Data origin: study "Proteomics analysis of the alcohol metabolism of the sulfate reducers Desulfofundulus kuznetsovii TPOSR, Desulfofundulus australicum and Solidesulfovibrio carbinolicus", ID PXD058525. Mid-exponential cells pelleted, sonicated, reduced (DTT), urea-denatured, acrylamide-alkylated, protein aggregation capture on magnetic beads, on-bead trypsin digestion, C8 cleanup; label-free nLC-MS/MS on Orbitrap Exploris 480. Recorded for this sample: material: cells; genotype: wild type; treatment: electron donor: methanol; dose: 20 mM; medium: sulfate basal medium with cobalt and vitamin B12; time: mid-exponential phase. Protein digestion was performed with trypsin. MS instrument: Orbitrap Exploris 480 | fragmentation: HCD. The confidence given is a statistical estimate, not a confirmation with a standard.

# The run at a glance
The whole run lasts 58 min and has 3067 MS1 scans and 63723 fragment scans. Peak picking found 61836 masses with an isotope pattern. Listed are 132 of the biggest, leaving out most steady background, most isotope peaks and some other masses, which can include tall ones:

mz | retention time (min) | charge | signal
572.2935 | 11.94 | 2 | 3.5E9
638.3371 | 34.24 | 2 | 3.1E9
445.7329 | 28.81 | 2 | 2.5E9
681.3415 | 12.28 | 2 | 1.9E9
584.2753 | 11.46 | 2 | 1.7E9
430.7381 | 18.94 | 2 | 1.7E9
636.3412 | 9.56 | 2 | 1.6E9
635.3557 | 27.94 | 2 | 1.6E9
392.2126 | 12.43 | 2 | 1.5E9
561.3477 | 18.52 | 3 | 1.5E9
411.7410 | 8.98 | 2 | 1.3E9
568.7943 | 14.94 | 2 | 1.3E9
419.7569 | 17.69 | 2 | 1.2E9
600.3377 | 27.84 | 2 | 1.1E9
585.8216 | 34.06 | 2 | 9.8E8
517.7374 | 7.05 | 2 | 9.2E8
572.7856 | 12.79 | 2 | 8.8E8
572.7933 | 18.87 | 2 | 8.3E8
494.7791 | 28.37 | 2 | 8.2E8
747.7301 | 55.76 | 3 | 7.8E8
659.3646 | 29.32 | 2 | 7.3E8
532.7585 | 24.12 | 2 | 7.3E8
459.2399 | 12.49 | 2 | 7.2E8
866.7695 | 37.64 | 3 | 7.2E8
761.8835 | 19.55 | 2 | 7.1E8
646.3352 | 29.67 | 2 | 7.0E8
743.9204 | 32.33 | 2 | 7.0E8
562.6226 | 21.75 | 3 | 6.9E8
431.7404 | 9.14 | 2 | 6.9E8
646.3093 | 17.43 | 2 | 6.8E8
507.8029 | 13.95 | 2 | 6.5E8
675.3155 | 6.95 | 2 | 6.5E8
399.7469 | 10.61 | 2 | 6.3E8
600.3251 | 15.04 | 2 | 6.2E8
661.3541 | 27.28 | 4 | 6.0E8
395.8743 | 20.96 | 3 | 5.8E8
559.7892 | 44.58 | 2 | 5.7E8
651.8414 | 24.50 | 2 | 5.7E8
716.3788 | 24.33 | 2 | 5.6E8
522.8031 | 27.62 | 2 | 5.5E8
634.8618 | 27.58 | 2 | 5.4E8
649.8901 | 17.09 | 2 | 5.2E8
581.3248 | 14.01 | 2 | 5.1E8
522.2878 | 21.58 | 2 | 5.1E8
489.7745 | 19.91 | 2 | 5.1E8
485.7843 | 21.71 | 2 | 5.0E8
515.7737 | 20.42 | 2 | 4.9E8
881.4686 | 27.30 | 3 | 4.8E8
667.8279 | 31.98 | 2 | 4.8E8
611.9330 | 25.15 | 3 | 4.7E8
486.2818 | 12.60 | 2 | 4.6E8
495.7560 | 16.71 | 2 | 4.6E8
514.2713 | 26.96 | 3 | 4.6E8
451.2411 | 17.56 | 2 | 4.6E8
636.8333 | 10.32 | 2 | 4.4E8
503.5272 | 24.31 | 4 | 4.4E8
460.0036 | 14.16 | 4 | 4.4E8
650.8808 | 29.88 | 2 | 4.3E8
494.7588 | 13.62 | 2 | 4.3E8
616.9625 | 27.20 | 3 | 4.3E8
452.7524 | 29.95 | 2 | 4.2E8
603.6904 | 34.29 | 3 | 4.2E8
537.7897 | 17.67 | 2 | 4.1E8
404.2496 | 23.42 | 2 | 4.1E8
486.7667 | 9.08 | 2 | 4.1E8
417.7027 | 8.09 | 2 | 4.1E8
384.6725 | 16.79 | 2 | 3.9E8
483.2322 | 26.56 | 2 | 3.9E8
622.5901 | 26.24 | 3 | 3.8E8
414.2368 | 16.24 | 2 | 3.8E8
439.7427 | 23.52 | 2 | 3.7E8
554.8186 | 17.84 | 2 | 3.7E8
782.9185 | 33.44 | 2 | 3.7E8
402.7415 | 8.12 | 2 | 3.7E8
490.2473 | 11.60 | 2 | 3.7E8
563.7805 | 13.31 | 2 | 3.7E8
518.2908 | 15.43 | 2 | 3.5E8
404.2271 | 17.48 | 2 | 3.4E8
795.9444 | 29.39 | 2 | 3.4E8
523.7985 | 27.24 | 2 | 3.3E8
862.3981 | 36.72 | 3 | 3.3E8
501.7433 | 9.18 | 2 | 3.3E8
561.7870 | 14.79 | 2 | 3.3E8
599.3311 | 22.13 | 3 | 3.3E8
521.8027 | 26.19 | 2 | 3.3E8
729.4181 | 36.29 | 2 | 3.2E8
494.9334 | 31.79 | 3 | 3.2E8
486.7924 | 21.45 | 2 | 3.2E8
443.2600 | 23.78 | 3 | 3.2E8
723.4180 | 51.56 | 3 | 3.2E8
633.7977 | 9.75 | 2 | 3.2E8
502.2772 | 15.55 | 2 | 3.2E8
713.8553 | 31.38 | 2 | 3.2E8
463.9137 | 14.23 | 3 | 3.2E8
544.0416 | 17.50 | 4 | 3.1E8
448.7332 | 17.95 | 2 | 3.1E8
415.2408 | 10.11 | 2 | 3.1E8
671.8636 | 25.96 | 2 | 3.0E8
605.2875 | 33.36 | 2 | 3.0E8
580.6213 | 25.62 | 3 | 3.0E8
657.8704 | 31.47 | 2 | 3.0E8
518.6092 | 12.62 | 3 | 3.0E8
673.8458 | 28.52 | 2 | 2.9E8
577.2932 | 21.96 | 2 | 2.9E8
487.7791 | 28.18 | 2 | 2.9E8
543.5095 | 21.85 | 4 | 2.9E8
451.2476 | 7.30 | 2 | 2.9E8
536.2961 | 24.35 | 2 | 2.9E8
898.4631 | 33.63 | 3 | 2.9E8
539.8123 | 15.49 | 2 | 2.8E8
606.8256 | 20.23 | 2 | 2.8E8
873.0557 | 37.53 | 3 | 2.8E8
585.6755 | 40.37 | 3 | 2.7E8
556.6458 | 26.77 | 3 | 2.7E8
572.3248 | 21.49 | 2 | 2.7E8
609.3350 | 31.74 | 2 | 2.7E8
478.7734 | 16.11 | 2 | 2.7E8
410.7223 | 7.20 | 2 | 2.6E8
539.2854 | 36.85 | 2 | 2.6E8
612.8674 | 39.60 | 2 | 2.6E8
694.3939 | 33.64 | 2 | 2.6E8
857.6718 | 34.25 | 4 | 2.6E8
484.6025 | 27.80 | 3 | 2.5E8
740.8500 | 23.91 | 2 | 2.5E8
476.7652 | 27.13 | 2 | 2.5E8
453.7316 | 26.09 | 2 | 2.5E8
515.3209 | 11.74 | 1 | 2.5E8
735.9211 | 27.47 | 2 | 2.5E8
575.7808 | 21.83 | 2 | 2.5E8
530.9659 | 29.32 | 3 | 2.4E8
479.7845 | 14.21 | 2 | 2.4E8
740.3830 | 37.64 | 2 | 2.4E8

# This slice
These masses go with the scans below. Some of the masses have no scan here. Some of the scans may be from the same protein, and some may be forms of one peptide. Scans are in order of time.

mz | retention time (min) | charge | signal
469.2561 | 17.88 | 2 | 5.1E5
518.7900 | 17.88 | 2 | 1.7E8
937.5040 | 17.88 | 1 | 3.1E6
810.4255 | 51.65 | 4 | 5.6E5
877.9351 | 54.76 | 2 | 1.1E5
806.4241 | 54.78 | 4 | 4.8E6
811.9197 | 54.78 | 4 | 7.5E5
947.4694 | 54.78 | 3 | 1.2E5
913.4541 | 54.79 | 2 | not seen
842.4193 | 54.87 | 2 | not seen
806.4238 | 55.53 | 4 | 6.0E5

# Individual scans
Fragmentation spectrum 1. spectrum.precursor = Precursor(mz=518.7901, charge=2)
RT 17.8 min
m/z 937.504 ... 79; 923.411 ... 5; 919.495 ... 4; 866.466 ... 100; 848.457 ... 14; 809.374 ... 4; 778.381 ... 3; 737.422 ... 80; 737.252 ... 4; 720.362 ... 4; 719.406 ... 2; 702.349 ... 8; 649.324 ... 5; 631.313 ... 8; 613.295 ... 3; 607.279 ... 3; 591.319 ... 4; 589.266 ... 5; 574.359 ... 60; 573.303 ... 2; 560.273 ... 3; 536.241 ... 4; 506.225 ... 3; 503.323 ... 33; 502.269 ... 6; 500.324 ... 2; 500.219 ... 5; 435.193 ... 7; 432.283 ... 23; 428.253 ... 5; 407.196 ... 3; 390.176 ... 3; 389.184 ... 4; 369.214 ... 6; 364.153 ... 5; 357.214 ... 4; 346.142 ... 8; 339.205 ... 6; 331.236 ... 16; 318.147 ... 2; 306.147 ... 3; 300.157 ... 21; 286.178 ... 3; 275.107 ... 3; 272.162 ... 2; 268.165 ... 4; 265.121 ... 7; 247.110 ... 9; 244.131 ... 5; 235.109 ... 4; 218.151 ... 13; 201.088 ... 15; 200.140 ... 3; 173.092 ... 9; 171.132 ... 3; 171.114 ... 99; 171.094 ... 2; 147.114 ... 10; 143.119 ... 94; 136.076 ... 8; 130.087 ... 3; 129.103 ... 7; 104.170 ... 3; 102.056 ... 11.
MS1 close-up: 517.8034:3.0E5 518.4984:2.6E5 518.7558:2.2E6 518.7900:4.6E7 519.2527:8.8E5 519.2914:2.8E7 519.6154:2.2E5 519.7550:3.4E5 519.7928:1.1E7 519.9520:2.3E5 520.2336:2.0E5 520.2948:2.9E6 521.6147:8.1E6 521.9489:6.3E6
Interpreted peaks:
147.114 → y1 +K
218.151 → y2 +A
331.236 → y3 +L
432.283 → y4 +T
503.323 → y5 +A
574.359 → y6 +A
737.422 → y7 +Y
369.214 → y7²⁺
866.466 → y8 +E
937.504 → y9 +A
171.114 → b2 +VA
300.157 → b3 +E
129.103 → y1-H2O
130.087 → y1-NH3
200.140 → y2-H2O
719.406 → y7-H2O
848.457 → y8-H2O
919.495 → y9-H2O
143.119 → a2
272.162 → a3
173.092 → int(AT)
201.088 → int(AE)
235.109 → int(YA)
244.131 → int(AAT)
268.165 → int(ATL-H2O)
286.178 → int(ATL)
306.147 → int(YAA)
346.142 → int(AEY-H2O)
357.214 → int(AATL)
364.153 → int(AEY)
407.196 → int(YAAT)
435.193 → int(AEYA)
102.056 → imm(E)
136.076 → imm(Y)
Top candidate: VAEYAATLAK, firm, 99%
Protein: Universal stress protein (C3Y92_03015, A0A4P6HIB7, Solidesulfovibrio carbinolicus)

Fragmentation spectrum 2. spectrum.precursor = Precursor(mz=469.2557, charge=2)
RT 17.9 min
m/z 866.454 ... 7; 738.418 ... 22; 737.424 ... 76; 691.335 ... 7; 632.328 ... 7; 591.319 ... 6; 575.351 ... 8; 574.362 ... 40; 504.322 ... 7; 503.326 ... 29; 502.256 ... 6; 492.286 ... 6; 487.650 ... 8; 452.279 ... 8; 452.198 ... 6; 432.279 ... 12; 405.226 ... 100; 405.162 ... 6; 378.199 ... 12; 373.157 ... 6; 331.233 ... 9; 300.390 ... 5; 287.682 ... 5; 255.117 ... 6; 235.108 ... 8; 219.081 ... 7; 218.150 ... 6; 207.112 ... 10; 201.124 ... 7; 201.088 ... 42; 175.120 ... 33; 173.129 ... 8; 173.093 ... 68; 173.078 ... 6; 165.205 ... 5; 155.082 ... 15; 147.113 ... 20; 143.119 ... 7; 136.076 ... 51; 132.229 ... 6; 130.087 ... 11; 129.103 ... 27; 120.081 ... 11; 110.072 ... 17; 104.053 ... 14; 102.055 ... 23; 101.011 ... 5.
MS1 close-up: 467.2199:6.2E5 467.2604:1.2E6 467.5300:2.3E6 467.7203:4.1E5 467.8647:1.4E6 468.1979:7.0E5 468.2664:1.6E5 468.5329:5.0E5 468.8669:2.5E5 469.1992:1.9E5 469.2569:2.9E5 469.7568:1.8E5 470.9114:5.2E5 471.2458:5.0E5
Against scan 1, this peptide measures about 99.07 Da lighter. The two peak together, so the shorter may have broken off the longer in the ion source. The peaks in common include that scan's y1, y2, y3, y4, y5, y6, y7 and y8. Moved by the same mass: that scan's b3 to 201.088 (b2 here).
Interpreted peaks:
147.113 → y1 +K
218.150 → y2 +A
331.233 → y3 +L
432.279 → y4 +T
503.326 → y5 +A
574.362 → y6 +A
287.682 → y6²⁺
737.424 → y7 +Y
866.454 → y8 +E
201.088 → b2 +AE
129.103 → y1-H2O
130.087 → y1-NH3
201.124 → y2-NH3
173.093 → a2
207.112 → int(YA-CO)
235.108 → int(YA)
102.055 → imm(E)
136.076 → imm(Y)
Top candidate: AEYAATLAK, firm, 99%
Protein: Universal stress protein (C3Y92_03015, A0A4P6HIB7, Solidesulfovibrio carbinolicus)

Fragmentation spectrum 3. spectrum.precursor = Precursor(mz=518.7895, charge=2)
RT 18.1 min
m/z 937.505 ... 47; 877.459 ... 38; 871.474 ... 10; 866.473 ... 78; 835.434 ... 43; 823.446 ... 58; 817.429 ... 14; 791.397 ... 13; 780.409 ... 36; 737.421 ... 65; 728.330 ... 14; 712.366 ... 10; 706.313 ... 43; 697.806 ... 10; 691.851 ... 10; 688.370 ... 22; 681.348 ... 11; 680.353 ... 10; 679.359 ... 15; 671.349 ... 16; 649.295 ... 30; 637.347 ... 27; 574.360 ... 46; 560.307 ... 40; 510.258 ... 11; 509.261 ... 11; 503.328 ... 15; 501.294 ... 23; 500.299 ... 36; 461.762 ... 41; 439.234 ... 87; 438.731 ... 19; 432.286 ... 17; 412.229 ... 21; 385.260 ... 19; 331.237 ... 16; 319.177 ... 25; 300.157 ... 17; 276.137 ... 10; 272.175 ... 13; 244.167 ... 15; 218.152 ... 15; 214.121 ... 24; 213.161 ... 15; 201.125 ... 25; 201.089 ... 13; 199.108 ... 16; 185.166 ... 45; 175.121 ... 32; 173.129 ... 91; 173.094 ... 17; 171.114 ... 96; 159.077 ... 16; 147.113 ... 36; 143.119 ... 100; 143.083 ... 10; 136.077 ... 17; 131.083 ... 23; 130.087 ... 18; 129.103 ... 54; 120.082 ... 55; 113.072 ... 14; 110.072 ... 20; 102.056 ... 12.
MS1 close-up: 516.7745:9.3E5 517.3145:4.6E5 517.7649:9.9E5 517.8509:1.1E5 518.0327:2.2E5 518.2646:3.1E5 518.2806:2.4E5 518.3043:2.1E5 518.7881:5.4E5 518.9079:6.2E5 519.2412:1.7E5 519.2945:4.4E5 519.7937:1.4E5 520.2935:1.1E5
The same precursor as scan 1 and at about the same time. Shared peaks include scan 1's y2, y3, y4, y5, y6, y7, y8 and y9.
Interpreted peaks:
147.113 → y1 +K
218.152 → y2 +A
331.237 → y3 +L
432.286 → y4 +T
503.328 → y5 +A
574.360 → y6 +A
737.421 → y7 +Y
866.473 → y8 +E
937.505 → y9 +A
171.114 → b2 +VA
300.157 → b3 +E
129.103 → y1-H2O
130.087 → y1-NH3
201.125 → y2-NH3
143.119 → a2
102.056 → imm(E)
136.077 → imm(Y)
Top candidate: VAEYAATLAK, firm, 99%
Protein: Universal stress protein (C3Y92_03015, A0A4P6HIB7, Solidesulfovibrio carbinolicus)

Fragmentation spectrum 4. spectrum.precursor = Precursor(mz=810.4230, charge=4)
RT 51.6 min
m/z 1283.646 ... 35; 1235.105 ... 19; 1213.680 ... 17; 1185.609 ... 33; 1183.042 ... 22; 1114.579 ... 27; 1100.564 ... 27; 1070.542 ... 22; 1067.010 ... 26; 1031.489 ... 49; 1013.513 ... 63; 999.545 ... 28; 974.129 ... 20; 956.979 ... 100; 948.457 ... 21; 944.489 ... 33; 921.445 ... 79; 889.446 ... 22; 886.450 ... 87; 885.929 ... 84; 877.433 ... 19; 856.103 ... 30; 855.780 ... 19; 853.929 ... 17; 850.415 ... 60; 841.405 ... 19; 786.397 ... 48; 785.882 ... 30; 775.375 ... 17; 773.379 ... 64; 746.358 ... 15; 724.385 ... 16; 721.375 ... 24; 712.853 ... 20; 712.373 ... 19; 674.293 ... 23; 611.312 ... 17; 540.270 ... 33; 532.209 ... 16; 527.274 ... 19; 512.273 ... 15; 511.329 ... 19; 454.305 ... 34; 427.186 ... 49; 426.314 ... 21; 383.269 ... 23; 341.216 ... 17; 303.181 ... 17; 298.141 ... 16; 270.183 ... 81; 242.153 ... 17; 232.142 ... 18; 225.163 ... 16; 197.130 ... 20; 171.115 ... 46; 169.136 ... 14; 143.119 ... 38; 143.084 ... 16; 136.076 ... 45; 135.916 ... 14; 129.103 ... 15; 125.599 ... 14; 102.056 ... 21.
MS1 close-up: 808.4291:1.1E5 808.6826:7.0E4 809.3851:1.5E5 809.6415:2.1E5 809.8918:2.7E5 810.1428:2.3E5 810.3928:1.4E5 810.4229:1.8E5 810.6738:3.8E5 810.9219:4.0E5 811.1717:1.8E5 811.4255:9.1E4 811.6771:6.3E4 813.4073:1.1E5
Interpreted peaks:
232.142 → y2 +GR
527.274 → y5 +GTH
773.379 → y7 +VM[+15.9949]
886.450 → y8 +I
999.545 → y9 +L
1114.579 → y10 +D
1185.609 → y11 +A
721.375 → y13²⁺ +QQ
785.882 → y14²⁺ +E
850.415 → y15²⁺ +E
885.929 → y16²⁺ +A
921.445 → y17²⁺ +A
956.979 → y18²⁺ +A
1013.513 → y19²⁺ +L
855.780 → y24³⁺
171.115 → b2 +GL
270.183 → b3 +V
383.269 → b4 +L
454.305 → b5 +A
511.329 → b6 +G
1100.564 → b11
712.373 → y13-H2O²⁺
712.853 → y13-NH3²⁺
841.405 → y15-H2O²⁺
853.929 → y16-CH4SO²⁺
877.433 → y16-NH3²⁺
889.446 → y17-CH4SO²⁺
948.457 → y18-NH3²⁺
143.119 → a2
143.084 → int(AA)
242.153 → int(LAG)
298.141 → int(PAE)
427.186 → int(PAEE)
540.270 → int(PAEEI)
102.056 → imm(E)
136.076 → imm(Y)
Top candidate: GLVLAGYPAEEILAAAEEQQADLIVM[+15.9949]GTHGR, firm, 99%
Protein: Universal stress protein (C3Y92_03015, A0A4P6HIB7, Solidesulfovibrio carbinolicus)

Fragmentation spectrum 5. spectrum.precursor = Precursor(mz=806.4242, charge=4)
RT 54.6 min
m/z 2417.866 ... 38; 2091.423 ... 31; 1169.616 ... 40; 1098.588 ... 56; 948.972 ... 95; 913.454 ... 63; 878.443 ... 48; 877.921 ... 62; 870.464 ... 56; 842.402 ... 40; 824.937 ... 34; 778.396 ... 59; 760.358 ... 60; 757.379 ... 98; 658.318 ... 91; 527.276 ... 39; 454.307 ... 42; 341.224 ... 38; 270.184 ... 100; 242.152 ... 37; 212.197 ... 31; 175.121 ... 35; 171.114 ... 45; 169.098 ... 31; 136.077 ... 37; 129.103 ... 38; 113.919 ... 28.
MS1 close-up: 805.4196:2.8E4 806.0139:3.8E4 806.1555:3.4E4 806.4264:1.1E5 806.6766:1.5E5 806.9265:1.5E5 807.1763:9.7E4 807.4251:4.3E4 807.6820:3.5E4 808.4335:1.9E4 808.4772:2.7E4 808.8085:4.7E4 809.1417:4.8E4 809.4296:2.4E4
Relative to scan 4, this peptide measures about 16.00 Da lighter. The peaks in common include scan 4's b2, b3, b5 and y5. Shifted by that mass, divided by the ion's charge: scan 4's y7 to 757.379, y8 to 870.464, y10 to 1098.588, y11 to 1169.616, y15²⁺ to 842.402.
Interpreted peaks:
175.121 → y1 +R
527.276 → y5
658.318 → y6 +M
757.379 → y7 +V
870.464 → y8 +I
1098.588 → y10 +DL
1169.616 → y11 +A
842.402 → y15²⁺
877.921 → y16²⁺ +A
913.454 → y17²⁺ +A
948.972 → y18²⁺ +A
171.114 → b2 +GL
270.184 → b3 +V
454.307 → b5 +LA
169.098 → int(PA)
242.152 → int(LAG)
341.224 → int(VLAG)
136.077 → imm(Y)
Top candidate: GLVLAGYPAEEILAAAEEQQADLIVMGTHGR, good, 90%
Protein: Universal stress protein (C3Y92_03015, A0A4P6HIB7, Solidesulfovibrio carbinolicus)

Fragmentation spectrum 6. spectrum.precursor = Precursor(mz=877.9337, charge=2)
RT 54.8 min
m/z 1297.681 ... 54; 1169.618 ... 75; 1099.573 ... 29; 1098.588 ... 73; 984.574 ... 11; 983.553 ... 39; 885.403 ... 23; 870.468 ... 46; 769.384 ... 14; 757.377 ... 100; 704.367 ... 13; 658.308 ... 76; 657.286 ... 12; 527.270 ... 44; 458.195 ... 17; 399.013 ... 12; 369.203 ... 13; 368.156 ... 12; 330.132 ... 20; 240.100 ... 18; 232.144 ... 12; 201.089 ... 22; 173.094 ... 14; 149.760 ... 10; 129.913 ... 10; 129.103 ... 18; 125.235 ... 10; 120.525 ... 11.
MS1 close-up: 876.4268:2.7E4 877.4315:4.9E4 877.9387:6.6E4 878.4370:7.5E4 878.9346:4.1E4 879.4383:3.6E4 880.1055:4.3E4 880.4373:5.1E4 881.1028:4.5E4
Compared with scan 5, this peptide measures about 1467.81 Da lighter. The two peak together, so the shorter may have broken off the longer in the ion source. Recurring here: scan 5's y5, y6, y7, y8, y10 and y11.
Interpreted peaks:
232.144 → y2 +GR
369.203 → y3 +H
527.270 → y5 +GT
658.308 → y6 +M
757.377 → y7 +V
870.468 → y8 +I
983.553 → y9 +L
1098.588 → y10 +D
1169.618 → y11 +A
1297.681 → y12 +Q
201.089 → b2 +AE
330.132 → b3 +E
458.195 → b4 +Q
657.286 → b6 +QA
885.403 → b8 +DL
704.367 → y13-H2O²⁺
769.384 → y14-NH3²⁺
173.094 → a2
Top candidate: AEEQQADLIVMGTHGR, firm, 99%
Protein: Universal stress protein (C3Y92_03015, A0A4P6HIB7, Solidesulfovibrio carbinolicus)

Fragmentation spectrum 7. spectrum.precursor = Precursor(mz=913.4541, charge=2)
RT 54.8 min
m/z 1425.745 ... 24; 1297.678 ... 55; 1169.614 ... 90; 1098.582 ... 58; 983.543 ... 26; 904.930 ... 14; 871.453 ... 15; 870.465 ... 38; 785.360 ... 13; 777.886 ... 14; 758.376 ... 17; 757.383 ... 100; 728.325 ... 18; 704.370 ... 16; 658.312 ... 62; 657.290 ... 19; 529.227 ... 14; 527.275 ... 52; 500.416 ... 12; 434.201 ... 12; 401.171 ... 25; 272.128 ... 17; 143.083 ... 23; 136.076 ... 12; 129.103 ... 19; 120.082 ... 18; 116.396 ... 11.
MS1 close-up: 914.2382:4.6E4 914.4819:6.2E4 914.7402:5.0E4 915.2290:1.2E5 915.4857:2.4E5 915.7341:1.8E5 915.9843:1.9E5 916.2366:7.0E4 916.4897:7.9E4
Against scan 6, this peptide measures about 71.04 Da heavier. Recurring here: that scan's y5, y6, y7, y8, y9, y10, y11 and y12. Moved by the same mass: scan 6's b2 to 272.128 (b3 here), b3 to 401.171 (b4 here), b4 to 529.227 (b5 here), b6 to 728.325 (b7 here).
Interpreted peaks:
527.275 → y5
658.312 → y6 +M
757.383 → y7 +V
870.465 → y8 +I
983.543 → y9 +L
1098.582 → y10 +D
1169.614 → y11 +A
1297.678 → y12 +Q
1425.745 → y13 +Q
777.886 → y14²⁺ +E
143.083 → b2 +AA
272.128 → b3 +E
401.171 → b4 +E
529.227 → b5 +Q
657.290 → b6 +Q
728.325 → b7 +A
704.370 → y13-H2O²⁺
904.930 → p-NH3²⁺
Top candidate: AAEEQQADLIVMGTHGR, firm, 99%
Protein: Universal stress protein (C3Y92_03015, A0A4P6HIB7, Solidesulfovibrio carbinolicus)

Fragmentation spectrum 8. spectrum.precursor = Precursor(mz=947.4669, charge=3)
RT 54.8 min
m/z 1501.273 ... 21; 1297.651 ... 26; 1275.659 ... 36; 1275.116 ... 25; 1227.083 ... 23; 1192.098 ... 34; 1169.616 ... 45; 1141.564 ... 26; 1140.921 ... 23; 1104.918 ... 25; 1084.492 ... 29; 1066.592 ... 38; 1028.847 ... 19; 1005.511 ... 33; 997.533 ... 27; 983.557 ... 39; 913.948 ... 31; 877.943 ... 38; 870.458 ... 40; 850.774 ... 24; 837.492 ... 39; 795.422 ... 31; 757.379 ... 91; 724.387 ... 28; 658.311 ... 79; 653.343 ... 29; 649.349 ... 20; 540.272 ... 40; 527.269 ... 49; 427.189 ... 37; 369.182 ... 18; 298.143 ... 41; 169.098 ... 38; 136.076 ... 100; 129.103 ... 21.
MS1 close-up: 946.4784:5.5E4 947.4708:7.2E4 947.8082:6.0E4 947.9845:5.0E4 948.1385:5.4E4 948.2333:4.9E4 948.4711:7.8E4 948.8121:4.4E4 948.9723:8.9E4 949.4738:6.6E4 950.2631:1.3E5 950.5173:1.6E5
Compared with scan 5, this peptide measures about 382.29 Da lighter. The two peak together, so the shorter may have broken off the longer in the ion source. Recurring here: scan 5's y5, y6, y7, y8 and y11.
Interpreted peaks:
527.269 → y5
658.311 → y6 +M
757.379 → y7 +V
870.458 → y8 +I
983.557 → y9 +L
1169.616 → y11 +AD
1297.651 → y12 +Q
649.349 → y12²⁺
877.943 → y16²⁺
1005.511 → y19²⁺ +LAA
1275.116 → y24²⁺
169.098 → int(PA)
298.143 → int(PAE)
540.272 → int(PAEEI)
136.076 → imm(Y)
Top candidate: AGYPAEEILAAAEEQQADLIVMGTHGR, good, 90%
Protein: Universal stress protein (C3Y92_03015, A0A4P6HIB7, Solidesulfovibrio carbinolicus)

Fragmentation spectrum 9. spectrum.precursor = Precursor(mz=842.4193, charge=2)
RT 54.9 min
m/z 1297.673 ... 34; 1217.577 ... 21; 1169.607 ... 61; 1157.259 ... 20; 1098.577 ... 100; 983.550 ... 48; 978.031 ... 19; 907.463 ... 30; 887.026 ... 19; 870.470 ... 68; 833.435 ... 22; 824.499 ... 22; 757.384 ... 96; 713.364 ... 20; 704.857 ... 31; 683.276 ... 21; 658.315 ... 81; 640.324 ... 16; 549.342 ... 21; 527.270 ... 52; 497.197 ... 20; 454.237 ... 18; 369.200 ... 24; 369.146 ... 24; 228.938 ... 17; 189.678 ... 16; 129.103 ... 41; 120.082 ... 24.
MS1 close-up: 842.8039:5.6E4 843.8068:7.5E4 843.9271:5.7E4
Compared with scan 6, this peptide measures about 71.03 Da lighter. Recurring here: scan 6's y5, y6, y7, y8, y9, y10, y11 and y12.
Interpreted peaks:
369.200 → y3 +HGR
527.270 → y5 +GT
658.315 → y6 +M
757.384 → y7 +V
870.470 → y8 +I
983.550 → y9 +L
1098.577 → y10 +D
1169.607 → y11 +A
1297.673 → y12 +Q
713.364 → y13²⁺ +Q
640.324 → y12-H2O²⁺
704.857 → y13-NH3²⁺
369.146 → b3-H2O
497.197 → b4-H2O
683.276 → b6-H2O
Top candidate: EEQQADLIVMGTHGR, firm, 99%
Protein: Universal stress protein (C3Y92_03015, A0A4P6HIB7, Solidesulfovibrio carbinolicus)

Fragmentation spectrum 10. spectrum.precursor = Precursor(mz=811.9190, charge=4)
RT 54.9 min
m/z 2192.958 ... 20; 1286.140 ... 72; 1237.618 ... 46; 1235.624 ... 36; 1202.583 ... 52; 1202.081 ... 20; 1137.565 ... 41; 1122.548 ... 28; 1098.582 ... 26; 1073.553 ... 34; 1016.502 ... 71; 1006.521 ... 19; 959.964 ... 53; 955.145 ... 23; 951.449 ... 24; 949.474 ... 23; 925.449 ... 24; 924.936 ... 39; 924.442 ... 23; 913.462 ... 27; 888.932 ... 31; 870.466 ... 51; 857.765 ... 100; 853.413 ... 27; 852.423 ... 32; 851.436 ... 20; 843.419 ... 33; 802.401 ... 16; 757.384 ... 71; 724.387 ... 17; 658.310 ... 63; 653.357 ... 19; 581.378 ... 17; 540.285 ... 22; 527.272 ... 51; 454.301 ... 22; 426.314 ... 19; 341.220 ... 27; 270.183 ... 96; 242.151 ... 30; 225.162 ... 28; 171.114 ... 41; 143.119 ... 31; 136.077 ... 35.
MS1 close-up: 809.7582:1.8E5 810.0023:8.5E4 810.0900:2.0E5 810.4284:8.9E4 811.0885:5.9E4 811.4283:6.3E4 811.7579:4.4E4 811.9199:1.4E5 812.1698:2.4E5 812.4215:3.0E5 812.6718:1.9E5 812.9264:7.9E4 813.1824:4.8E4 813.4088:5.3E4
Against scan 5, this peptide measures about 21.98 Da heavier. The peaks in common include scan 5's b2, b3, b5, y5, y6, y7, y8 and y10. Moved by the same mass, divided by the ion's charge: scan 5's y16²⁺ to 888.932, y17²⁺ to 924.442, y18²⁺ to 959.964.
Interpreted peaks:
527.272 → y5
658.310 → y6 +M
757.384 → y7 +V
870.466 → y8 +I
1098.582 → y10 +DL
853.413 → y15²⁺
888.932 → y16²⁺ +A
924.442 → y17²⁺ +A
959.964 → y18²⁺ +A
1016.502 → y19²⁺ +L
1137.565 → y21²⁺ +EI
1202.081 → y22²⁺ +E
1237.618 → y23²⁺ +A
1286.140 → y24²⁺ +P
857.765 → y24³⁺
171.114 → b2 +GL
270.183 → b3 +V
454.301 → b5 +LA
951.449 → y18-NH3²⁺
143.119 → a2
426.314 → a5
242.151 → int(LAG)
341.220 → int(VLAG)
653.357 → int(PAEEIL)
136.077 → imm(Y)
924.936 → y17²⁺ isotope
1202.583 → y22²⁺ isotope
Top candidate: GLVLAGYPAEEILAAAEEQQADLIVMGTHGR + a sodium ion in place of a proton (+21.982 Da) (site open), good, 90%
Protein: Universal stress protein (C3Y92_03015, A0A4P6HIB7, Solidesulfovibrio carbinolicus)

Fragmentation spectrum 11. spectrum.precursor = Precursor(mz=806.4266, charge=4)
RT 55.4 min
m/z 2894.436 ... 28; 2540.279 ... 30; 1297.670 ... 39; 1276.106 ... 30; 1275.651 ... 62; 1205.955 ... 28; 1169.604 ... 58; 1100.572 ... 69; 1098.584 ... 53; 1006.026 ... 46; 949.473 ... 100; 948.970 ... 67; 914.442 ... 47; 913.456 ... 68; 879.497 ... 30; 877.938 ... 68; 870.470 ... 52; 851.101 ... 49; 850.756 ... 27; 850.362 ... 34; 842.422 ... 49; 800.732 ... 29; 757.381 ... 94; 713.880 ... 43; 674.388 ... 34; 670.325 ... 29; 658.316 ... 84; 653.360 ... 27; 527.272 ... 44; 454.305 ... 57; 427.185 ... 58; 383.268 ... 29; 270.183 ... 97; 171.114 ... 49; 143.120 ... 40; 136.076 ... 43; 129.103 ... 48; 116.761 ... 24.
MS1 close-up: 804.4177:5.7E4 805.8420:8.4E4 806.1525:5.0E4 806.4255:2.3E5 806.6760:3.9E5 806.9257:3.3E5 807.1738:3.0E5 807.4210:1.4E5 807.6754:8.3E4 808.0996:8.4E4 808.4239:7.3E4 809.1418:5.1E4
The same precursor as scan 5. The peaks in common include that scan's y7, y8, y10, y11, y15²⁺, y16²⁺, y17²⁺ and y18²⁺.
Interpreted peaks:
527.272 → y5
658.316 → y6 +M
757.381 → y7 +V
870.470 → y8 +I
1098.584 → y10 +DL
1169.604 → y11 +A
1297.670 → y12 +Q
842.422 → y15²⁺ +EEQ
877.938 → y16²⁺ +A
913.456 → y17²⁺ +A
948.970 → y18²⁺ +A
171.114 → b2 +GL
270.183 → b3 +V
383.268 → b4 +L
454.305 → b5 +A
674.388 → b7 +GY
1100.572 → b11
143.120 → a2
427.185 → int(PAEE)
136.076 → imm(Y)
949.473 → y18²⁺ isotope
Top candidate: GLVLAGYPAEEILAAAEEQQADLIVMGTHGR, firm, 99%
Protein: Universal stress protein (C3Y92_03015, A0A4P6HIB7, Solidesulfovibrio carbinolicus)

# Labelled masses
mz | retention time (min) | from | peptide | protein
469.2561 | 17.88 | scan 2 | AEYAATLAK | Universal stress protein (A0A4P6HIB7)
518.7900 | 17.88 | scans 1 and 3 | VAEYAATLAK | Universal stress protein (A0A4P6HIB7)
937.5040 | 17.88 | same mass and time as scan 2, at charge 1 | AEYAATLAK | Universal stress protein (A0A4P6HIB7)
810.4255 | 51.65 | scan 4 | GLVLAGYPAEEILAAAEEQQADLIVM[+15.9949]GTHGR | Universal stress protein (A0A4P6HIB7)
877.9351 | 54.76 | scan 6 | AEEQQADLIVMGTHGR | Universal stress protein (A0A4P6HIB7)
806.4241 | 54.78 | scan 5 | GLVLAGYPAEEILAAAEEQQADLIVMGTHGR | Universal stress protein (A0A4P6HIB7)
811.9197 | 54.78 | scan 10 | GLVLAGYPAEEILAAAEEQQADLIVMGTHGR with a sodium ion in place of a proton (+21.982 Da); the site is not settled | Universal stress protein (A0A4P6HIB7)
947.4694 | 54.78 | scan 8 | AGYPAEEILAAAEEQQADLIVMGTHGR | Universal stress protein (A0A4P6HIB7)
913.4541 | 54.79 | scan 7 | AAEEQQADLIVMGTHGR | Universal stress protein (A0A4P6HIB7)
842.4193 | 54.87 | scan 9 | EEQQADLIVMGTHGR | Universal stress protein (A0A4P6HIB7)
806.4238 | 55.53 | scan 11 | GLVLAGYPAEEILAAAEEQQADLIVMGTHGR | Universal stress protein (A0A4P6HIB7)

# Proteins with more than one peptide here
- Scans 1, 2, 3, 4, 5, 6, 7, 8, 9, 10 and 11: 7 peptides of Universal stress protein (C3Y92_03015, A0A4P6HIB7, Solidesulfovibrio carbinolicus). These scans cover residues 20-29 and 87-117 of its 149 residues.